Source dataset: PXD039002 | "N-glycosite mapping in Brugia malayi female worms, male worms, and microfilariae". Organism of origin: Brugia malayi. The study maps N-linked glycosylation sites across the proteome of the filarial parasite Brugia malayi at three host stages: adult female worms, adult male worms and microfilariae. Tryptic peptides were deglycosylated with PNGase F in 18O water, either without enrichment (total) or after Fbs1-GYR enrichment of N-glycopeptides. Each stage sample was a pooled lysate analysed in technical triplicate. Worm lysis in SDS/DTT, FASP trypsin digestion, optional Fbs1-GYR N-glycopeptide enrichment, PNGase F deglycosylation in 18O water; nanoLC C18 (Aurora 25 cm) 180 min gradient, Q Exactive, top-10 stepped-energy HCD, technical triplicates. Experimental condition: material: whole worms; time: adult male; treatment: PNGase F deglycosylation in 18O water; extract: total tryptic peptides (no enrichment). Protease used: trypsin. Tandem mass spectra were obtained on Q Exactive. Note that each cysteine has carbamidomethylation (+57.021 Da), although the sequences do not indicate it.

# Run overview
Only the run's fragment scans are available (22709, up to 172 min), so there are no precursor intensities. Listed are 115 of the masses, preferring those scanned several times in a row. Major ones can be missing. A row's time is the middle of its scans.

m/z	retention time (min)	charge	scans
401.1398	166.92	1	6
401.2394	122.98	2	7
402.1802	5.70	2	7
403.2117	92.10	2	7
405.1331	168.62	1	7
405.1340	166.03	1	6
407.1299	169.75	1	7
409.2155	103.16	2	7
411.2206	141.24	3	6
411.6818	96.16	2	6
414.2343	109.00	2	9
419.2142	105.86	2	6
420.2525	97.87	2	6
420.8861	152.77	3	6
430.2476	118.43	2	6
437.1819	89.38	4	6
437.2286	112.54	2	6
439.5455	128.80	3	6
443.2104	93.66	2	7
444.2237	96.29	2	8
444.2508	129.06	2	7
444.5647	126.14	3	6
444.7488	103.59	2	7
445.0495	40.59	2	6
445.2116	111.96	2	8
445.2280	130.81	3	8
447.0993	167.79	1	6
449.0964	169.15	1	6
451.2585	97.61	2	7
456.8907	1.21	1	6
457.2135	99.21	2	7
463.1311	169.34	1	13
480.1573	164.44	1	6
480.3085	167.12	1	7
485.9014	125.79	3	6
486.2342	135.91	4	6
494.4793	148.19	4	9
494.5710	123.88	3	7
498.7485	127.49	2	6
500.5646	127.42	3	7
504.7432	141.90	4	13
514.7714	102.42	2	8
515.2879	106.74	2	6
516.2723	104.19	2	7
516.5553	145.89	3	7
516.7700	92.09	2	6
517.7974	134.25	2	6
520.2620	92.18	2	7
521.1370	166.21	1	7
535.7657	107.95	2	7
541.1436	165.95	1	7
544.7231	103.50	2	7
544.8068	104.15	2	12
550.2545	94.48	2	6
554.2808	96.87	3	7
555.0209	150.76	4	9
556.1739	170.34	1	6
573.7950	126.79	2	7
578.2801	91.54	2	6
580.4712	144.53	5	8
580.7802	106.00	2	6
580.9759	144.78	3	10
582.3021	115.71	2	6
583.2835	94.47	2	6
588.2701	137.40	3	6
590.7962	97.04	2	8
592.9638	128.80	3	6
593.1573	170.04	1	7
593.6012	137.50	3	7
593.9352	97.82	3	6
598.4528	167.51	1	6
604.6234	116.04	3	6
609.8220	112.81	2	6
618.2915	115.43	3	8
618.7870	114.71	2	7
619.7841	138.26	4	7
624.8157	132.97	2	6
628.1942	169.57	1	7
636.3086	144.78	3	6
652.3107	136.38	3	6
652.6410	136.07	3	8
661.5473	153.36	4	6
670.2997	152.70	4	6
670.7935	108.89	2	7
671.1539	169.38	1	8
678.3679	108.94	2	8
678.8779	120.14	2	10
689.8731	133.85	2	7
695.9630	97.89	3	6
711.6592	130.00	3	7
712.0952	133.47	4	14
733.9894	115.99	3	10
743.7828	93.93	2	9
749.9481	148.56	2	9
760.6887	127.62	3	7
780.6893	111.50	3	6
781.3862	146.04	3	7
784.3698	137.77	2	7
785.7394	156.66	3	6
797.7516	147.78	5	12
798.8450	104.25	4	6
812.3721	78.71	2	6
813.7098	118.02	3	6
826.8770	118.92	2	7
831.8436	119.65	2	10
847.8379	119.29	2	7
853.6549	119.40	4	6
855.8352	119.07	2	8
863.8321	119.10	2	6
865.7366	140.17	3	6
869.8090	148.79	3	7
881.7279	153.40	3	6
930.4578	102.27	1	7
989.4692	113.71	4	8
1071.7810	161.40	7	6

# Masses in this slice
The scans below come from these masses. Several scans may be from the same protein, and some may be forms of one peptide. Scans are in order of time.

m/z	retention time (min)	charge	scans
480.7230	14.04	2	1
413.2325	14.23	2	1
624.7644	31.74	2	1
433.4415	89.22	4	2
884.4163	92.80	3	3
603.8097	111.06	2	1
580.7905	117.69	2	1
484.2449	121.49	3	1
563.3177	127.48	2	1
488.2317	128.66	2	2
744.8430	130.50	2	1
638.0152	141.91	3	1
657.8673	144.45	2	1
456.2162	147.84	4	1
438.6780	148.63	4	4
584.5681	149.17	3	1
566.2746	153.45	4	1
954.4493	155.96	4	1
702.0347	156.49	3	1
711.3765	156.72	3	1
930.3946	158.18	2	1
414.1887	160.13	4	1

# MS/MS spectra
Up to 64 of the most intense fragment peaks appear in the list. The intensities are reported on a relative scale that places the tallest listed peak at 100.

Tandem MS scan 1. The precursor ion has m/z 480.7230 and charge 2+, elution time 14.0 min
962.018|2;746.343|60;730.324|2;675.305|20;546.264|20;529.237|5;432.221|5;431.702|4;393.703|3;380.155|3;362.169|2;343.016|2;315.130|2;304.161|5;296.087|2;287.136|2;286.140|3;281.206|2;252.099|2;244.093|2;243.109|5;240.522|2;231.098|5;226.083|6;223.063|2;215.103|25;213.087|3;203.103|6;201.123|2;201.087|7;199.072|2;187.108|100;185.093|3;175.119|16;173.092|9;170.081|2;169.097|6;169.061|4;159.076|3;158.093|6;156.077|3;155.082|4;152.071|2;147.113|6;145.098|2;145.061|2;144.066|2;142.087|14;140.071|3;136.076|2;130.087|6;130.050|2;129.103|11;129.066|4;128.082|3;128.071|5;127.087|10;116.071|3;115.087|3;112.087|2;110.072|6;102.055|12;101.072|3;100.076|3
Peaks accounted for:
* 101.07 = immonium Q
* 102.06 = immonium E
* 112.09 = immonium R-NH3
* 158.09 = y1-NH3+
* 173.09 = internal AE-CO
* 175.12 = y1+
* 187.11 = a2+
* 201.09 = internal AE
* 215.10 = b2+
* 226.08 = internal EN-H2O
* 243.11 = internal NQ
* 244.09 = internal EN
* 286.14 = b3+
* 287.14 = y2-NH3+
* 304.16 = y2+
* 315.13 = internal AEN
* 432.22 = y3+
* 529.24 = y4-NH3+
* 546.26 = y4+
* 675.31 = y5+
* 746.34 = y6+
Best match: DVAENQER (0.99)
Source protein: Probable spectrin beta chain, putative (Bma-sma-1, A0A4E9FYP0)

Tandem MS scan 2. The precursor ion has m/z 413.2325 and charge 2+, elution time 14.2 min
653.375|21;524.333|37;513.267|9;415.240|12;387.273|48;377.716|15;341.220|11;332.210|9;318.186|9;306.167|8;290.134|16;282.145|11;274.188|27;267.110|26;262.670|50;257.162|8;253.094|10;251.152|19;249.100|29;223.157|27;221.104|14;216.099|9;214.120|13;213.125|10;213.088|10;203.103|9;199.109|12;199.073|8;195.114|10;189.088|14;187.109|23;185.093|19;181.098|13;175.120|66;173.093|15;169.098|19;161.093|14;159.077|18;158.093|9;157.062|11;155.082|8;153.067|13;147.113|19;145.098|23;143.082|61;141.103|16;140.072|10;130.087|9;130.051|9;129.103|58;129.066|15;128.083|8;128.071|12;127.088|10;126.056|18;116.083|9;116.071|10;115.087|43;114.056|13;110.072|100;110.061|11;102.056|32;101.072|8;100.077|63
Peaks accounted for:
* 102.06 = immonium E
* 110.07 = immonium H
* 145.10 = a2+
* 155.08 = b2-H2O+
* 158.09 = y1-NH3+
* 173.09 = b2+
* 175.12 = y1+
* 257.16 = y2-NH3+
* 262.67 = y4++
* 274.19 = y2+
* 318.19 = y5-H2O++
* 377.72 = y6++
* 387.27 = y3+
* 524.33 = y4+
* 653.38 = y5+
Best match: ATEHIVR (0.99)
Source protein: Oligomycin sensitivity conferral protein (bma-atp-3, A0A0J9XNU5)

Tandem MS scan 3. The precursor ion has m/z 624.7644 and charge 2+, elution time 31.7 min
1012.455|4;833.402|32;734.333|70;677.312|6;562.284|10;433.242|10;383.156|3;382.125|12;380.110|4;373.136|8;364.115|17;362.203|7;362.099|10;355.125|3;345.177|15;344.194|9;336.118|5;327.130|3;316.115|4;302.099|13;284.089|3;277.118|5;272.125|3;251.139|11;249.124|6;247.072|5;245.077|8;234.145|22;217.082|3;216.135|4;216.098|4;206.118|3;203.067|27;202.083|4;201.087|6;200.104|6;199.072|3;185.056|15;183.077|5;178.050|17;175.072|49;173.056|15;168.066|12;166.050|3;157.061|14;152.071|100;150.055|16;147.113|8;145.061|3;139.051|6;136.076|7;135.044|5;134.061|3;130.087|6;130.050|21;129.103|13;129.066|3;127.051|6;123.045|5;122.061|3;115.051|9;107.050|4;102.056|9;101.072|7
Peaks accounted for: no ion series assigned
Best match: no peptide assigned

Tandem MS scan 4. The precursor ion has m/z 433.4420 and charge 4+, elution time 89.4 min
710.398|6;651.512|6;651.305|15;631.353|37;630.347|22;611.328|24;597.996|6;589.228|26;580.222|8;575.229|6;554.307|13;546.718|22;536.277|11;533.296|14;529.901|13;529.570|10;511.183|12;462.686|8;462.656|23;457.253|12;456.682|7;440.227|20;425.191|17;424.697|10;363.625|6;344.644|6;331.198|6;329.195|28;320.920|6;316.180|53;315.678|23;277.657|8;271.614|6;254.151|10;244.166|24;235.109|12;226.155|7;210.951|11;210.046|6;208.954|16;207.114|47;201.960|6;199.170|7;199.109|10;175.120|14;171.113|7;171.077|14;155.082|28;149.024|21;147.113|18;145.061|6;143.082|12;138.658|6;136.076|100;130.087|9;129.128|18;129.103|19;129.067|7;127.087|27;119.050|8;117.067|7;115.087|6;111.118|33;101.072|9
Peaks accounted for: no ion series assigned
Best match: unidentified

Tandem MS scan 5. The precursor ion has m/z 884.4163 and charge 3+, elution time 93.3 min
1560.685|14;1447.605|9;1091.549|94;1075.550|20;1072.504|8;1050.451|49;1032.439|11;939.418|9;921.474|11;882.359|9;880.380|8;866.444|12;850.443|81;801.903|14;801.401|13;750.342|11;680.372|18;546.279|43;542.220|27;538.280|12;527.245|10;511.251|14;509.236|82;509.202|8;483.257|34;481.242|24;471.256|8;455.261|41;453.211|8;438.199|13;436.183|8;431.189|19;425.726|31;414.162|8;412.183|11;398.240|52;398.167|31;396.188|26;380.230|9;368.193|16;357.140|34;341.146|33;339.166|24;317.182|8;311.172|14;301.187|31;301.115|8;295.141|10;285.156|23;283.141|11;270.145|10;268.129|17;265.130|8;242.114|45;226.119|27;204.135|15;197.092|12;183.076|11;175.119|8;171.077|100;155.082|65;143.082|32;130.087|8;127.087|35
Peaks accounted for: no ion series assigned
Best match: none found

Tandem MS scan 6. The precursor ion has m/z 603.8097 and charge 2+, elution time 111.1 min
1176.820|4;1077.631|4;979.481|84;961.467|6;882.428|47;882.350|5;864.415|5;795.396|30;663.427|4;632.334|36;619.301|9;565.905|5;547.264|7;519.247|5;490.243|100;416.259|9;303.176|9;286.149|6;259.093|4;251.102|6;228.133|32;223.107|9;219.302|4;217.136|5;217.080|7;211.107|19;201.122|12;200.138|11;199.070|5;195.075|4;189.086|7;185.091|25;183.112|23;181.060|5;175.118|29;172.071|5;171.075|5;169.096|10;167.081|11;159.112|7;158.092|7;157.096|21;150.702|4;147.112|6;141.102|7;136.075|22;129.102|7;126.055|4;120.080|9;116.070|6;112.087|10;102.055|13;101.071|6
Peaks accounted for:
* 101.07 = immonium Q
* 102.06 = immonium E
* 112.09 = immonium R-NH3
* 136.08 = immonium Y
* 157.10 = internal PS-CO
* 158.09 = y1-NH3+
* 167.08 = internal PS-H2O
* 175.12 = y1+
* 185.09 = internal PS
* 189.09 = internal SE-CO
* 199.07 = internal SE-H2O
* 200.14 = a2+
* 211.11 = b2-NH3+
* 217.08 = internal SE
* 223.11 = internal SY-CO
* 228.13 = b2+
* 251.10 = internal SY
* 286.15 = y2-NH3+
* 303.18 = y2+
* 416.26 = y3+
* 490.24 = y8++
* 547.26 = y9++
* 632.33 = y5+
* 795.40 = y6+
* 864.42 = y7-H2O+
* 882.43 = y7+
* 961.47 = y8-H2O+
* 979.48 = y8+
Best match: LNPSYSELQR (0.99)
Source protein: Bm9618 (Bm9618, A0A0H5S5G3)

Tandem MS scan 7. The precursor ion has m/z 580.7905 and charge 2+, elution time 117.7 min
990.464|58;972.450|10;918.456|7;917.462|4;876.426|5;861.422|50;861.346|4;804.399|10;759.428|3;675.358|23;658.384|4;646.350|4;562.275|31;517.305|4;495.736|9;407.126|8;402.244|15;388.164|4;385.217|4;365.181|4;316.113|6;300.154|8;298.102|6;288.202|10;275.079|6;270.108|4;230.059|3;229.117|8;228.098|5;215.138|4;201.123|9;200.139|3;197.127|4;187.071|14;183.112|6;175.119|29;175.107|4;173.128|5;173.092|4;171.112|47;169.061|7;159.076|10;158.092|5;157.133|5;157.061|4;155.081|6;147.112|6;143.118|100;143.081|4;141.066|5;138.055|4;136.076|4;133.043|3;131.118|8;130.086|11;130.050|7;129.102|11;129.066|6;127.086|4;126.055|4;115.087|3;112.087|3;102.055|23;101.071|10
Peaks accounted for:
* 102.06 = immonium E
* 112.09 = immonium R-NH3
* 133.04 = immonium C(cam)
* 143.12 = a2+
* 158.09 = y1-NH3+
* 159.08 = internal EG-CO
* 169.06 = internal EG-H2O
* 171.11 = b2+
* 175.12 = y1+
* 187.07 = internal EG
* 201.12 = internal VE-CO
* 229.12 = internal VE
* 275.08 = internal CN
* 288.20 = y2+
* 298.10 = internal EGE-H2O
* 300.15 = b3+
* 316.11 = internal EGE
* 385.22 = y3-NH3+
* 388.16 = internal LCN
* 402.24 = y3+
* 495.74 = y8++
* 562.28 = y4+
* 675.36 = y5+
* 804.40 = y6+
* 861.42 = y7+
* 972.45 = y8-H2O+
* 990.46 = y8+
Best match: AVEGELCNLR (0.99)
Source protein: Bm6793 (bma-txl-1, A0A0H5SRG5)

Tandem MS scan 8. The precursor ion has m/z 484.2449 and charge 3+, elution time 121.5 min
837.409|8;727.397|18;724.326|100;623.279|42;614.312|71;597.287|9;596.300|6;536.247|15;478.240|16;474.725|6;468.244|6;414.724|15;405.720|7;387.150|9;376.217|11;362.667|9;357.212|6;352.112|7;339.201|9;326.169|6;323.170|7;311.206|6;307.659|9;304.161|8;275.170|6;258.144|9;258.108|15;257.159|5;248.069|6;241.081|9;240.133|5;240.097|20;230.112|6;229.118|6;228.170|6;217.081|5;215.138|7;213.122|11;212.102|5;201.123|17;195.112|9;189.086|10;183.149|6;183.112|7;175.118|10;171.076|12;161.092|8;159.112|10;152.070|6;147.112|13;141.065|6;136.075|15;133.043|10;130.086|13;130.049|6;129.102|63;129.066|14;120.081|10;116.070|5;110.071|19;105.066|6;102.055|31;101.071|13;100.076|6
Peaks accounted for:
* 101.07 = immonium Q
* 102.06 = immonium E
* 129.10 = y1-H2O+
* 130.09 = y1-NH3+
* 133.04 = immonium C(cam)
* 147.11 = y1+
* 161.09 = internal TS-CO
* 171.08 = internal TS-H2O
* 189.09 = internal TS
* 201.12 = internal VE-CO
* 212.10 = internal TQ-H2O
* 215.14 = internal IT
* 228.17 = b2+
* 229.12 = internal VE
* 230.11 = internal TQ
* 240.10 = internal EQ-H2O
* 248.07 = internal SC
* 257.16 = y2-H2O+
* 258.11 = internal EQ
* 258.14 = y2-NH3+
* 275.17 = y2+
* 307.66 = b5++
* 339.20 = b3-H2O+
* 357.21 = b3+
* 362.67 = y6++
* 376.22 = y3+
* 387.15 = internal EQE
* 405.72 = b7-H2O++
* 414.72 = b7++
* 468.24 = b4-NH3+
* 474.73 = y8-H2O++
* 478.24 = prec-H2O+++
* 536.25 = y4+
* 596.30 = b5-H2O+
* 597.29 = b5-NH3+
* 614.31 = b5+
* 623.28 = y5+
* 724.33 = y6+
* 727.40 = b6+
* 837.41 = y7+
Best match: KVEQEITSCTQK (0.99)
Source protein: Aspartate--tRNA ligase, cytoplasmic (bma-dars-1, A0A0H5SBN9)

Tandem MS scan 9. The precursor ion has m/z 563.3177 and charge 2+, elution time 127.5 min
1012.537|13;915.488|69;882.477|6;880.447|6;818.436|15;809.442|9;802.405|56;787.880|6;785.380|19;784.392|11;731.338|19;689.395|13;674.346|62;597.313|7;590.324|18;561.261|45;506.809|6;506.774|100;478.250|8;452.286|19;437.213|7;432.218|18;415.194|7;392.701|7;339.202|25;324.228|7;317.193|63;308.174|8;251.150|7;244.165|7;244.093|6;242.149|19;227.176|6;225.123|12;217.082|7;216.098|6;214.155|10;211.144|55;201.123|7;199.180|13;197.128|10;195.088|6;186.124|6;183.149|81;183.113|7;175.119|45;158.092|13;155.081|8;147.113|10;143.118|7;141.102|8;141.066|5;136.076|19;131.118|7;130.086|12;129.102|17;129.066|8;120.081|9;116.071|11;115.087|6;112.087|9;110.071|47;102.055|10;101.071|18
Peaks accounted for:
* 101.07 = immonium Q
* 102.06 = immonium E
* 112.09 = immonium R-NH3
* 158.09 = y1-NH3+
* 175.12 = y1+
* 183.15 = a2+
* 211.14 = b2+
* 214.16 = internal LQ-CO
* 242.15 = internal LQ
* 317.19 = y3+
* 324.23 = b3+
* 339.20 = internal PLQ
* 392.70 = y7-H2O++
* 415.19 = y4-NH3+
* 432.22 = y4+
* 452.29 = b4+
* 506.77 = y9++
* 561.26 = y5+
* 674.35 = y6+
* 784.39 = y7-H2O+
* 785.38 = y7-NH3+
* 802.41 = y7+
* 809.44 = b7+
* 915.49 = y8+
* 1012.54 = y9+
Best match: LPLQIEDAAR (0.99)
Source protein: Aspartate--tRNA ligase, cytoplasmic (bma-dars-1, A0A0H5SBN9)

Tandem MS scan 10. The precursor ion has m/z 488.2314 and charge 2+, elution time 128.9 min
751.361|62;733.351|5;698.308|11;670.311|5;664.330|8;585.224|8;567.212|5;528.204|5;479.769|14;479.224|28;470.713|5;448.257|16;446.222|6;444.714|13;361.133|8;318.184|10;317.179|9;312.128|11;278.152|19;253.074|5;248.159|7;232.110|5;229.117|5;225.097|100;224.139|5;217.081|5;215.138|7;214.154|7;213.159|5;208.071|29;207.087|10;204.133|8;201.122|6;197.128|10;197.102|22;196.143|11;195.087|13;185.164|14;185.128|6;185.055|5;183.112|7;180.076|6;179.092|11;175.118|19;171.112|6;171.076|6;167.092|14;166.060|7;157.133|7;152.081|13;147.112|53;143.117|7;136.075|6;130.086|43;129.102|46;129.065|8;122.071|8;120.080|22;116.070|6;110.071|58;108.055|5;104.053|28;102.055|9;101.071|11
Peaks accounted for:
* 104.05 = immonium M
* 110.07 = immonium H
* 129.10 = y1-H2O+
* 130.09 = y1-NH3+
* 143.12 = internal GL-CO
* 147.11 = y1+
* 171.11 = internal GL
* 197.10 = a2+
* 207.09 = b2-H2O+
* 217.08 = internal TD
* 225.10 = b2+
* 278.15 = y2+
* 312.13 = b3+
* 361.13 = internal STDG
* 444.71 = y8++
* 448.26 = y4+
* 479.22 = prec-H2O++
* 528.20 = b5+
* 567.21 = b6-H2O+
* 585.22 = b6+
* 664.33 = y6+
* 670.31 = a7+
* 698.31 = b7+
* 733.35 = y7-H2O+
* 751.36 = y7+
Best match: SHSTDGLMK (0.99)
Source protein: Citrate synthase (bma-cts-1, A0A0H5S3C9)

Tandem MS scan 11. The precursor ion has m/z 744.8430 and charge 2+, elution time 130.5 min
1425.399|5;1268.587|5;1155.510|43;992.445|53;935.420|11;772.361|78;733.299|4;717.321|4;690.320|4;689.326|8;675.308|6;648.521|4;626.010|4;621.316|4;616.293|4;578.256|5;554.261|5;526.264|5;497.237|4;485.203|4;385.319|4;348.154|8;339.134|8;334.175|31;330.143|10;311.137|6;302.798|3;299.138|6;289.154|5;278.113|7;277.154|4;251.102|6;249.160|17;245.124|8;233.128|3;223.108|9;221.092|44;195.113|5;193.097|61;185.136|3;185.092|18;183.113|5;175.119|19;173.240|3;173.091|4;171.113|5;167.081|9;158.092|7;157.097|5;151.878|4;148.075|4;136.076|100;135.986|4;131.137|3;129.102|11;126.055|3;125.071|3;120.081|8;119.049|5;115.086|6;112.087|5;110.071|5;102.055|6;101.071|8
Peaks accounted for:
* 112.09 = immonium R-NH3
* 136.08 = immonium Y
* 157.10 = internal PS-CO
* 158.09 = y1-NH3+
* 167.08 = internal PS-H2O
* 175.12 = y1+
* 185.09 = internal PS
* 193.10 = a2+
* 221.09 = b2+
* 223.11 = internal SY-CO
* 245.12 = y2-NH3+
* 249.16 = internal YL-CO
* 251.10 = internal SY
* 277.15 = internal YL
* 330.14 = internal YPS-H2O
* 334.18 = b3+
* 348.15 = internal YPS
* 497.24 = b4+
* 526.26 = a5+
* 554.26 = b5+
* 578.26 = y9++
* 675.31 = y5+
* 689.33 = a6+
* 717.32 = b6+
* 772.36 = y6+
* 935.42 = y7+
* 992.45 = y8+
* 1155.51 = y9+
* 1268.59 = y10+
Best match: GYLYGYPSYYSR (0.99)
Source protein: Bm9618 (Bm9618, A0A0H5S5G3)

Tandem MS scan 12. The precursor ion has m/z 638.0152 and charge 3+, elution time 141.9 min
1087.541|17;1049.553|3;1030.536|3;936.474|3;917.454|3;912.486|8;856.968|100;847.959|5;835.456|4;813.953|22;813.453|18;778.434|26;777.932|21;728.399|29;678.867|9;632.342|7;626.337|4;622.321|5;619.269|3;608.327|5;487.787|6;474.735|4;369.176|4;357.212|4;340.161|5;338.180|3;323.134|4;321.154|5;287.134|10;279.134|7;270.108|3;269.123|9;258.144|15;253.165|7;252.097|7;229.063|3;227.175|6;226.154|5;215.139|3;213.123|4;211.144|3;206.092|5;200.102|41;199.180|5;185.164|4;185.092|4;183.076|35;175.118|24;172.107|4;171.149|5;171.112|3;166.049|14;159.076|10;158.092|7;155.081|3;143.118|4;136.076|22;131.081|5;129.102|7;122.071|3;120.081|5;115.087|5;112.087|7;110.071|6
Peaks accounted for:
* 112.09 = immonium R-NH3
* 131.08 = internal SA-CO
* 136.08 = immonium Y
* 143.12 = internal AV-CO
* 158.09 = y1-NH3+
* 159.08 = internal SA
* 171.11 = internal AV
* 172.11 = a2+
* 175.12 = y1+
* 183.08 = b2-NH3+
* 185.09 = internal PS
* 200.10 = b2+
* 215.14 = internal TI
* 258.14 = internal SAV
* 269.12 = b3-H2O+
* 270.11 = b3-NH3+
* 287.13 = b3+
* 321.15 = y2-NH3+
* 338.18 = y2+
* 340.16 = b4-H2O+
* 357.21 = internal SAVV
* 622.32 = y10++
* 632.34 = prec-NH3+++
* 678.87 = y11++
* 728.40 = y12++
* 777.93 = y13++
* 778.43 = y13++ isotope
* 813.45 = y14++
* 813.95 = y14++ isotope
* 847.96 = y15-H2O++
* 856.97 = y15++
* 912.49 = y16-NH3++
* 1087.54 = y9+
Best match: AQSAVVLRPSYSTTIYR (0.99)
Source protein: Bm9618 (Bm9618, A0A0H5S5G3)

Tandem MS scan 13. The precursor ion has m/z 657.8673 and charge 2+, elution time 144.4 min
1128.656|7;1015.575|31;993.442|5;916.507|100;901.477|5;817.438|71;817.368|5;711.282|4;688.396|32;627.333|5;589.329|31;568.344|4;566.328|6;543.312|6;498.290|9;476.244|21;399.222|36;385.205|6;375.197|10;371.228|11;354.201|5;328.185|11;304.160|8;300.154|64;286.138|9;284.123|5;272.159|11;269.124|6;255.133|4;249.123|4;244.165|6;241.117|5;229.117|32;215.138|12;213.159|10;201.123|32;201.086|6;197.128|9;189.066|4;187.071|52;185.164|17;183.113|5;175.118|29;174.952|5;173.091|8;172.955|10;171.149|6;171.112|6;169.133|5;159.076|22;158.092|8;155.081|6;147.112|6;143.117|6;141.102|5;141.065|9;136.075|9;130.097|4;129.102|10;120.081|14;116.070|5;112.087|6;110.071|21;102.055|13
Peaks accounted for:
* 102.06 = immonium E
* 112.09 = immonium R-NH3
* 155.08 = internal TA-H2O
* 158.09 = y1-NH3+
* 159.08 = a2+
* 173.09 = internal TA
* 175.12 = y1+
* 185.16 = internal LV-CO
* 187.07 = b2+
* 197.13 = internal IT-H2O
* 201.09 = internal AE
* 201.12 = internal VE-CO
* 213.16 = internal LV
* 215.14 = internal IT
* 229.12 = internal VE
* 272.16 = a3+
* 300.15 = b3+
* 304.16 = y2+
* 328.19 = internal VVE
* 371.23 = a4+
* 375.20 = y3+
* 399.22 = b4+
* 476.24 = y4+
* 498.29 = b5+
* 589.33 = y5+
* 627.33 = b6+
* 688.40 = y6+
* 817.44 = y7+
* 916.51 = y8+
* 1015.58 = y9+
* 1128.66 = y10+
Best match: GELVVEVITAER (0.99)
Source protein: Oligomycin sensitivity conferral protein (bma-atp-3, A0A0J9XNU5)

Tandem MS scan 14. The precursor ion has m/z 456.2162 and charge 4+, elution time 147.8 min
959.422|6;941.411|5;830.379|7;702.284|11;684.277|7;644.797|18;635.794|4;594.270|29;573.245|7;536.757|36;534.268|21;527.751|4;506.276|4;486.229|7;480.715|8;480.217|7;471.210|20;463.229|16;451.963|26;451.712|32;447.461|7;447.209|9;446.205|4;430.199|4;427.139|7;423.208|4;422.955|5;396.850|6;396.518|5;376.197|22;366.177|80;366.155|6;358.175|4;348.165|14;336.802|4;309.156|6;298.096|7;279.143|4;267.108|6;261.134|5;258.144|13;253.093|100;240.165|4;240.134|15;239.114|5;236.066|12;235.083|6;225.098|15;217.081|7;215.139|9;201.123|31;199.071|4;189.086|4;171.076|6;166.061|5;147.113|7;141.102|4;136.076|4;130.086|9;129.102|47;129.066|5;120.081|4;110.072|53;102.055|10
Peaks accounted for:
* 102.06 = immonium E
* 110.07 = immonium H
* 129.10 = y1-H2O+
* 130.09 = y1-NH3+
* 147.11 = y1+
* 189.09 = internal TD-CO
* 199.07 = internal TD-H2O
* 217.08 = internal TD
* 225.10 = a2+
* 235.08 = b2-H2O+
* 239.11 = internal HE-CO
* 253.09 = b2+
* 258.14 = y2-H2O+
* 267.11 = internal HE
* 298.10 = internal CH
* 309.16 = b6-H2O++
* 348.17 = b3-H2O+
* 358.18 = y8+++
* 366.18 = b3+
* 396.52 = y9+++
* 396.85 = y9+++ isotope
* 423.21 = b8-H2O++
* 427.14 = internal ECH
* 430.20 = y10+++
* 451.71 = prec-H2O++++
* 451.96 = prec-NH3++++
* 463.23 = b4+
* 471.21 = y7-H2O++
* 480.22 = y7++
* 480.72 = y7++ isotope
* 486.23 = y12+++
* 527.75 = y8-H2O++
* 534.27 = b5+
* 536.76 = y8++
* 573.25 = y4+
* 594.27 = y9++
* 635.79 = y10-H2O++
* 644.80 = y10++
* 684.28 = y5-H2O+
* 702.28 = y5+
* 830.38 = y6+
* 941.41 = y7-H2O+
* 959.42 = y7+
Best match: DHLPATDIEKECHEK (0.99)
Source protein: Histidine acid phosphatase family protein (Bm8502, A0A4E9FXX7)

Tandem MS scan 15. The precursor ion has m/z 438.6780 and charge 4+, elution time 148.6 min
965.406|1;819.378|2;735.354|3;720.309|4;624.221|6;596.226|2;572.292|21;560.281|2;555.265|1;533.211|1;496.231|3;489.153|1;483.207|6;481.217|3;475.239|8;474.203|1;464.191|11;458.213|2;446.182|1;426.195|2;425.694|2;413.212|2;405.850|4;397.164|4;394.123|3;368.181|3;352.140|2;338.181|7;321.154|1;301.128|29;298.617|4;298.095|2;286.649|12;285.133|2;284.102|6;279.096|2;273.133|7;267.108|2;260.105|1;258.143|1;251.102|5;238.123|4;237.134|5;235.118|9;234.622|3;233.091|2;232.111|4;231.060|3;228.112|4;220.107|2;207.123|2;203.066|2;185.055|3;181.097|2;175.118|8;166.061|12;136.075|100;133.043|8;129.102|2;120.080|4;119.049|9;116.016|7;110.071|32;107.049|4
Peaks accounted for:
* 110.07 = immonium H
* 133.04 = immonium C(cam)
* 136.08 = immonium Y
* 175.12 = y1+
* 203.07 = internal DD-CO
* 207.12 = internal PH-CO
* 231.06 = internal DD
* 235.12 = internal PH
* 238.12 = y3++
* 251.10 = internal YD-CO
* 273.13 = a2+
* 279.10 = internal YD
* 286.65 = y4++
* 301.13 = b2+
* 321.15 = y2-NH3+
* 338.18 = y2+
* 368.18 = y5++
* 394.12 = internal YDD
* 425.69 = y6++
* 426.20 = y6++ isotope
* 446.18 = b3-H2O+
* 458.21 = y3-NH3+
* 464.19 = b3+
* 474.20 = y7-H2O++
* 475.24 = y3+
* 483.21 = y7++
* 555.27 = y4-NH3+
* 572.29 = y4+
* 596.23 = a4+
* 624.22 = b4+
* 735.35 = y5+
* 965.41 = y7+
Best match: YHYCYDDYPHYR (0.99)
Source protein: Bm9618 (Bm9618, A0A0H5S5G3)

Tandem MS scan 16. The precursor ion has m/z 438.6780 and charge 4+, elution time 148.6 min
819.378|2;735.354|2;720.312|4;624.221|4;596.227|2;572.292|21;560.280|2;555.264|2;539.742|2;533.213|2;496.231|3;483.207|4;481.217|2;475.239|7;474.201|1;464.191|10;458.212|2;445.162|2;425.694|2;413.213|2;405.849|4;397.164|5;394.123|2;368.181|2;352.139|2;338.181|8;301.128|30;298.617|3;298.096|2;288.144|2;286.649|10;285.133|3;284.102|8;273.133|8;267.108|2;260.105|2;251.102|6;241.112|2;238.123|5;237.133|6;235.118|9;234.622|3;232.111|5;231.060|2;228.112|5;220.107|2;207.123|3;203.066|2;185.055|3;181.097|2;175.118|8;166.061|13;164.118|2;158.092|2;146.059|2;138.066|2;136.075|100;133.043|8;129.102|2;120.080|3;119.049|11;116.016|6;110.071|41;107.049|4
The same precursor as scan 15 and at about the same time. The peaks in common include that scan's y3+, y3++, y4+, y4++, y5+, y5++, y6++ and y7++.
Peaks accounted for:
* 110.07 = immonium H
* 133.04 = immonium C(cam)
* 136.08 = immonium Y
* 158.09 = y1-NH3+
* 175.12 = y1+
* 203.07 = internal DD-CO
* 207.12 = internal PH-CO
* 231.06 = internal DD
* 235.12 = internal PH
* 238.12 = y3++
* 273.13 = a2+
* 286.65 = y4++
* 301.13 = b2+
* 338.18 = y2+
* 368.18 = y5++
* 394.12 = internal YDD
* 425.69 = y6++
* 458.21 = y3-NH3+
* 464.19 = b3+
* 474.20 = y7-H2O++
* 475.24 = y3+
* 483.21 = y7++
* 555.26 = y4-NH3+
* 572.29 = y4+
* 596.23 = a4+
* 624.22 = b4+
* 735.35 = y5+
Best match: YHYCYDDYPHYR (0.99)
Source protein: Bm9618 (Bm9618, A0A0H5S5G3)

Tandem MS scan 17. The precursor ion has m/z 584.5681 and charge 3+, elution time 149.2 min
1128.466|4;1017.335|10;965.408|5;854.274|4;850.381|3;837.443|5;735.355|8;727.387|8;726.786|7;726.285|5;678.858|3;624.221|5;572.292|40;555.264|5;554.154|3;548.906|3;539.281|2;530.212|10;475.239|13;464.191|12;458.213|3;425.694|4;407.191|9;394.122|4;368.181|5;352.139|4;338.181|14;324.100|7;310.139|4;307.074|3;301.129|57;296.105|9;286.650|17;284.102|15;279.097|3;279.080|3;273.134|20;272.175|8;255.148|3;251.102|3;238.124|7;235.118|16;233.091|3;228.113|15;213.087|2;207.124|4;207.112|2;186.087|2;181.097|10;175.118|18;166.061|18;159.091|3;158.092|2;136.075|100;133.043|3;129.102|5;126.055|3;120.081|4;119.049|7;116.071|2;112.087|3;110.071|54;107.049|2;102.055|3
The same neutral mass as scan 15, in a different charge state. Shared peaks include that scan's y3+, y3++, y4+, y4++, y5+, y5++, y6++ and y7+.
Peaks accounted for:
* 110.07 = immonium H
* 112.09 = immonium R-NH3
* 133.04 = immonium C(cam)
* 136.08 = immonium Y
* 158.09 = y1-NH3+
* 175.12 = y1+
* 207.12 = internal PH-CO
* 235.12 = internal PH
* 238.12 = y3++
* 251.10 = internal YD-CO
* 273.13 = a2+
* 279.10 = internal YD
* 286.65 = y4++
* 296.11 = internal YC-CO
* 301.13 = b2+
* 324.10 = internal YC
* 338.18 = y2+
* 368.18 = y5++
* 394.12 = internal YDD
* 425.69 = y6++
* 458.21 = y3-NH3+
* 464.19 = b3+
* 475.24 = y3+
* 530.21 = y11+++
* 554.15 = internal CYDD
* 555.26 = y4-NH3+
* 572.29 = y4+
* 624.22 = b4+
* 726.29 = y10++
* 726.79 = y10++ isotope
* 735.36 = y5+
* 850.38 = y6+
* 965.41 = y7+
* 1017.34 = b7+
* 1128.47 = y8+
Best match: YHYCYDDYPHYR (0.99)
Source protein: Bm9618 (Bm9618, A0A0H5S5G3)

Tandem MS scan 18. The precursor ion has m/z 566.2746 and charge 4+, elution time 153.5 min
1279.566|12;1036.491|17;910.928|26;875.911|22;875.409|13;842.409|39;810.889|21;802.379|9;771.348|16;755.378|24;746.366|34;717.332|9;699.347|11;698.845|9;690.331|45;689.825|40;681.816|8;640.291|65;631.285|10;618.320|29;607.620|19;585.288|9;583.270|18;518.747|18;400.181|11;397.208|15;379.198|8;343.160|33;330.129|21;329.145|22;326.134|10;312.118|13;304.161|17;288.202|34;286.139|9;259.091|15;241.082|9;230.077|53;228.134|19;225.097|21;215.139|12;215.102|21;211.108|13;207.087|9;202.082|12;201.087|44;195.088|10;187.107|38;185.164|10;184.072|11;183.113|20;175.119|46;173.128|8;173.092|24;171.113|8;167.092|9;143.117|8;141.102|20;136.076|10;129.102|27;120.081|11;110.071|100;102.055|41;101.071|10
Peaks accounted for:
* 102.06 = immonium E
* 110.07 = immonium H
* 143.12 = internal VA-CO
* 167.09 = internal GH-CO
* 171.11 = internal VA
* 173.09 = internal AE-CO
* 175.12 = y1+
* 184.07 = internal SN-H2O
* 187.11 = internal DV-CO
* 195.09 = internal GH
* 201.09 = internal AE
* 202.08 = internal SN
* 207.09 = internal HS-H2O
* 211.11 = b2-NH3+
* 215.10 = internal DV
* 225.10 = internal HS
* 228.13 = b2+
* 230.08 = internal ND
* 241.08 = internal EE-H2O
* 259.09 = internal EE
* 286.14 = internal DVA
* 288.20 = y2+
* 312.12 = internal AEE-H2O
* 326.13 = b3-NH3+
* 329.15 = internal NDV
* 330.13 = internal AEE
* 343.16 = b3+
* 400.18 = internal NDVA
* 518.75 = y9++
* 583.27 = y10++
* 607.62 = y16+++
* 618.32 = y5+
* 631.29 = y11-H2O++
* 640.29 = y11++
* 689.83 = y12++
* 690.33 = y12++ isotope
* 746.37 = y13++
* 755.38 = y6+
* 771.35 = b7+
* 802.38 = y14-NH3++
* 810.89 = y14++
* 842.41 = y7+
* 875.41 = y15++
* 875.91 = y15++ isotope
* 910.93 = y16++
* 1036.49 = y9+
* 1279.57 = y11+
Best match: INDVAEELVNEGHSHSNEIR (0.99)
Source protein: Probable spectrin beta chain, putative (Bma-sma-1, A0A4E9FYP0)

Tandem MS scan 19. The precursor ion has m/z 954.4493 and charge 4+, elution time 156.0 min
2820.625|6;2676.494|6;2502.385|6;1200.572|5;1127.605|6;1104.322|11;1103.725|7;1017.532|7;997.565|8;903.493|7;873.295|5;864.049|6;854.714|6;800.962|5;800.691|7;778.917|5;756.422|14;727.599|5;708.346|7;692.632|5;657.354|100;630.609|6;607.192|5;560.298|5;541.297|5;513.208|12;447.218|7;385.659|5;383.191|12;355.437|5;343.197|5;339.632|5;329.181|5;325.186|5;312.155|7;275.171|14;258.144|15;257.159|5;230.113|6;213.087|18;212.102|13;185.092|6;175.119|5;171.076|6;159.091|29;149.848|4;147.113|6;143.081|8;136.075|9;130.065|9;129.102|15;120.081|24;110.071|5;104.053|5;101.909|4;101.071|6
Peaks accounted for:
* 101.07 = immonium Q
* 104.05 = immonium M
* 120.08 = immonium F
* 129.10 = y1-H2O+
* 143.08 = b2+
* 147.11 = y1+
* 159.09 = immonium W
* 185.09 = internal PD-CO
* 212.10 = b3-H2O+
* 213.09 = internal PD
* 230.11 = b3+
* 257.16 = y2-H2O+
* 258.14 = y2-NH3+
* 275.17 = y2+
* 312.16 = internal PDV
* 325.19 = b4-H2O+
* 329.18 = y6++
* 343.20 = b4+
* 383.19 = internal PLGD
* 447.22 = y4+
* 513.21 = internal PDWN
* 560.30 = y5+
* 657.35 = y6+
* 708.35 = y12++
* 756.42 = y7+
* 903.49 = y8+
* 1017.53 = y9+
* 1127.61 = b11+
Best match: AASIKPDVTLMNDEDIANQEEDPDWNFVPLGDQK (0.90)
Source protein: BMA-IMB-3, isoform e (Bma-imb-3, A0A1P6BWR2)

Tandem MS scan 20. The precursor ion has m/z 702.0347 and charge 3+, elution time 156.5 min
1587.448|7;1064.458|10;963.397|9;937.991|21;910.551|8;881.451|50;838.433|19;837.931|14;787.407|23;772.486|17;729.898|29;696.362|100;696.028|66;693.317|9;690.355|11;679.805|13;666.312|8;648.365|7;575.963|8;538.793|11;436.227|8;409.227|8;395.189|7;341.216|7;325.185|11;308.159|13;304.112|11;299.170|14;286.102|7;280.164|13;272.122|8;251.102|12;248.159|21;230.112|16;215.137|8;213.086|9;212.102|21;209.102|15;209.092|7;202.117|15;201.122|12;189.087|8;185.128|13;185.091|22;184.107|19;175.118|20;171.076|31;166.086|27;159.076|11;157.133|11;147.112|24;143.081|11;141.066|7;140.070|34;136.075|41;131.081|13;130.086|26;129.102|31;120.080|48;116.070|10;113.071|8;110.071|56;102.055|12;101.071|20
Peaks accounted for:
* 101.07 = a1+
* 110.07 = immonium H
* 116.07 = y2-NH3++
* 129.10 = y1-H2O+
* 130.09 = y1-NH3+
* 136.08 = immonium Y
* 147.11 = y1+
* 171.08 = internal ST-H2O
* 189.09 = internal ST
* 201.12 = internal IS
* 202.12 = a2+
* 209.10 = internal HA
* 212.10 = b2-H2O+
* 213.09 = b2-NH3+
* 215.14 = internal TI
* 230.11 = b2+
* 248.16 = y2+
* 286.10 = internal STD-H2O
* 299.17 = internal AVQ
* 304.11 = internal STD
* 325.19 = b3-H2O+
* 341.22 = internal VQL
* 436.23 = internal HAVQ
* 648.37 = y12++
* 693.32 = b13-H2O++
* 696.03 = prec-H2O+++
* 696.36 = prec-NH3+++
* 729.90 = y13++
* 772.49 = y7+
* 787.41 = y14++
* 837.93 = y15++
* 838.43 = y15++ isotope
* 881.45 = y16++
* 937.99 = y17++
* 963.40 = b9-H2O+
Best match: QTISTDYGDTLHAVQLLTK (0.99)
Source protein: Probable spectrin beta chain, putative (Bma-sma-1, A0A4E9FYP0)

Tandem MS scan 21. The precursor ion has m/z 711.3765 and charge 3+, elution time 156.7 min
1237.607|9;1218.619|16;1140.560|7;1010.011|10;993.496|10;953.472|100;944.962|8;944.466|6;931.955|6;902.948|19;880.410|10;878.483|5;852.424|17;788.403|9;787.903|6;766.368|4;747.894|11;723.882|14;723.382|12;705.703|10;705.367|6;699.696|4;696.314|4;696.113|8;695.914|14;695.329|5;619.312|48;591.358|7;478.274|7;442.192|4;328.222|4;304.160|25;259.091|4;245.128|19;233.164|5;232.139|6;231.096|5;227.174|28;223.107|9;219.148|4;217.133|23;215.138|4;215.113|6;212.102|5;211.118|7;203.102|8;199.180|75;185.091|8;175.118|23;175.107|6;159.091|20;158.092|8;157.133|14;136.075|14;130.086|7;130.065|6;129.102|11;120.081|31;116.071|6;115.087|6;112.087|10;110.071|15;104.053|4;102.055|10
Peaks accounted for:
* 102.06 = immonium E
* 112.09 = immonium R-NH3
* 120.08 = immonium F
* 158.09 = y1-NH3+
* 159.09 = immonium W
* 175.11 = internal TT-CO
* 175.12 = y1+
* 185.09 = internal TT-H2O
* 199.18 = a2+
* 203.10 = internal TT
* 212.10 = internal PN
* 215.11 = y2-NH3+
* 215.14 = internal IT
* 227.17 = b2+
* 231.10 = internal TE
* 232.14 = y2+
* 259.09 = internal EE
* 328.22 = b3+
* 442.19 = internal PNET
* 478.27 = y4+
* 591.36 = y5+
* 705.37 = prec-H2O+++
* 705.70 = prec-NH3+++
* 723.38 = y12++
* 723.88 = y12++ isotope
* 787.90 = y13++
* 788.40 = y13++ isotope
* 852.42 = y14++
* 878.48 = y7+
* 902.95 = y15++
* 944.47 = y16-H2O++
* 944.96 = y16-NH3++
* 953.47 = y16++
* 1010.01 = y17++
* 1218.62 = y10+
* 1237.61 = b11-NH3+
Best match: IITTEEARPNETWIFVGR (0.99)
Source protein: GDP-L-fucose synthase (Bma-ger-1, A0A7I4KKT4)

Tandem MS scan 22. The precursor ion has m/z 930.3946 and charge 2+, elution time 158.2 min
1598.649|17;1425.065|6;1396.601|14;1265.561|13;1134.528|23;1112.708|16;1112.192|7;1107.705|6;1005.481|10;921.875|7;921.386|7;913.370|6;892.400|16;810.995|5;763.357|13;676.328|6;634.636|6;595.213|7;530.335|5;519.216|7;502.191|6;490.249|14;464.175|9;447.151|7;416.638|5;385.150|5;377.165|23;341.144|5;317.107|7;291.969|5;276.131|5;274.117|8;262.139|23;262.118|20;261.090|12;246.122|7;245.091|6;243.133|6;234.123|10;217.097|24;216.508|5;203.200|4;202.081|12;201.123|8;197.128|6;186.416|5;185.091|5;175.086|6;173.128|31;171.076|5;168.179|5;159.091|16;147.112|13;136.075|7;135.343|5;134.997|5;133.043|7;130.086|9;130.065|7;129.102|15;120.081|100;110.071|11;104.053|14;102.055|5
Peaks accounted for:
* 102.06 = immonium E
* 104.05 = immonium M
* 120.08 = immonium F
* 129.10 = y1-H2O+
* 130.09 = y1-NH3+
* 147.11 = y1+
* 159.09 = immonium W
* 202.08 = internal NS
* 234.12 = a2+
* 243.13 = internal EI
* 245.09 = b2-NH3+
* 246.12 = internal SW-CO
* 261.09 = internal ME
* 262.12 = b2+
* 262.14 = y2+
* 274.12 = internal SW
* 317.11 = internal NSD
* 377.17 = y3+
* 447.15 = b4-NH3+
* 464.18 = b4+
* 490.25 = y4+
* 595.21 = b5+
* 676.33 = y5+
* 763.36 = y6+
* 892.40 = y7+
* 921.39 = prec-H2O++
* 921.88 = prec-NH3++
* 1005.48 = y8+
* 1134.53 = y9+
* 1265.56 = y10+
* 1396.60 = y11+
* 1598.65 = b13+
Best match: FNSDMMEIESWIDDK (0.99)
Source protein: Probable spectrin beta chain, putative (Bma-sma-1, A0A4E9FYP0)

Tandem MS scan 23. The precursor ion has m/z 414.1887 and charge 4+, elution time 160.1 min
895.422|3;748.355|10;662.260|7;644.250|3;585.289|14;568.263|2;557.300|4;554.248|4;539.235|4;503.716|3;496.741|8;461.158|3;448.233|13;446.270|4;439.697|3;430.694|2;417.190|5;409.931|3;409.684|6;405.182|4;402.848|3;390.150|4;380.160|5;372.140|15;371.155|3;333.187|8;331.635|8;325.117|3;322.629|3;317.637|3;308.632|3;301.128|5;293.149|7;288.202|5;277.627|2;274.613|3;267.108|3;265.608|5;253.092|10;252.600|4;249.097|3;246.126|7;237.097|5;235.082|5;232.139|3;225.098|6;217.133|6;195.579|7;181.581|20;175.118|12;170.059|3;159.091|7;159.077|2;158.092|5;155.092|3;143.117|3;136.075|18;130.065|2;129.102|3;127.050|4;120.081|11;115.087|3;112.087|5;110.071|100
Peaks accounted for:
* 110.07 = immonium H
* 112.09 = immonium R-NH3
* 120.08 = immonium F
* 127.05 = b2++
* 136.08 = immonium Y
* 158.09 = y1-NH3+
* 159.08 = internal TG
* 175.12 = y1+
* 195.58 = b3++
* 225.10 = a2+
* 235.08 = b2-H2O+
* 237.10 = b4-H2O++
* 253.09 = b2+
* 265.61 = b5-H2O++
* 274.61 = b5++
* 288.20 = y2+
* 293.15 = y4++
* 301.13 = internal YH
* 322.63 = b6-H2O++
* 331.64 = b6++
* 371.16 = b7-H2O++
* 372.14 = b3-H2O+
* 380.16 = b7++
* 390.15 = b3+
* 409.68 = prec-H2O++++
* 409.93 = prec-NH3++++
* 439.70 = y6-NH3++
* 448.23 = y3+
* 461.16 = internal YHC
* 496.74 = y7++
* 568.26 = y4-NH3+
* 585.29 = y4+
* 644.25 = b6-H2O+
* 662.26 = b6+
* 748.36 = y5+
* 895.42 = y6+
Best match: HDHTGNPFYHCIR (0.99)
Source protein: Histidine acid phosphatase family protein (Bm8502, A0A4E9FXX7)
Further peaks fit a co-eluting peptide: RMEHWEHAQITGR, charge 4, m/z 413.45; its peaks: y2+ 232.14, y3+ 333.19, b3+ 417.19, y4+ 446.27, b4+ 554.25

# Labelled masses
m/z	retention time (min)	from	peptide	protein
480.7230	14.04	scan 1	DVAENQER	Bma-sma-1
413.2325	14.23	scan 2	ATEHIVR	bma-atp-3
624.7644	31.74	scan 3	unlabelled	-
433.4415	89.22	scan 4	unlabelled	-
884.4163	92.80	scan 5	unlabelled	-
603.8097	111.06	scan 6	LNPSYSELQR	Bm9618 (A0A0H5S5G3)
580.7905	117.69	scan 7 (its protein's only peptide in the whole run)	AVEGELCNLR	bma-txl-1 (rests on one peptide)
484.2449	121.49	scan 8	KVEQEITSCTQK	bma-dars-1
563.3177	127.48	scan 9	LPLQIEDAAR	bma-dars-1
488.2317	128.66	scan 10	SHSTDGLMK	bma-cts-1
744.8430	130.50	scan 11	GYLYGYPSYYSR	Bm9618 (A0A0H5S5G3)
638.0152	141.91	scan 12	AQSAVVLRPSYSTTIYR	Bm9618 (A0A0H5S5G3)
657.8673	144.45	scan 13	GELVVEVITAER	bma-atp-3
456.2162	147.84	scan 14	DHLPATDIEKECHEK	Histidine acid phosphatase family protein (A0A4E9FXX7)
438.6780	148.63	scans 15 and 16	YHYCYDDYPHYR	Bm9618 (A0A0H5S5G3)
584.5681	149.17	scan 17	YHYCYDDYPHYR	Bm9618 (A0A0H5S5G3)
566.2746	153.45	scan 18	INDVAEELVNEGHSHSNEIR	Bma-sma-1
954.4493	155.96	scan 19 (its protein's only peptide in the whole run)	AASIKPDVTLMNDEDIANQEEDPDWNFVPLGDQK	Bma-imb-3 (rests on one peptide)
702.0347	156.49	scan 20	QTISTDYGDTLHAVQLLTK	Bma-sma-1
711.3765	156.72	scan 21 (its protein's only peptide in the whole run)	IITTEEARPNETWIFVGR	Bma-ger-1 (rests on one peptide)
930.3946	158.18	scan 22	FNSDMMEIESWIDDK	Bma-sma-1
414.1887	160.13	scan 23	HDHTGNPFYHCIR	Histidine acid phosphatase family protein (A0A4E9FXX7)

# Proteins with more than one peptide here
- Scans 1, 18, 20 and 22: 4 peptides of Probable spectrin beta chain, putative (Bma-sma-1, A0A4E9FYP0). These scans cover residues 994-1013, 1895-1902, 2210-2224 and 2965-2983 of its 4014 residues.
- Scans 2 and 13: 2 peptides of Oligomycin sensitivity conferral protein (bma-atp-3, A0A0J9XNU5). These scans cover residues 18-24 and 133-144 of its 209 residues.
- Scans 6, 11, 12, 15, 16 and 17: 4 peptides of Bm9618 (Bm9618, A0A0H5S5G3). These scans cover residues 17-33, 110-133 and 169-178 of its 181 residues.
- Scans 8 and 9: 2 peptides of Aspartate--tRNA ligase, cytoplasmic (bma-dars-1, A0A0H5SBN9). These scans cover residues 153-164 and 183-192 of its 535 residues.
- Scans 14 and 23: 2 peptides of Histidine acid phosphatase family protein (Bm8502, A0A4E9FXX7). These scans cover residues 185-197 and 419-433 of its 434 residues.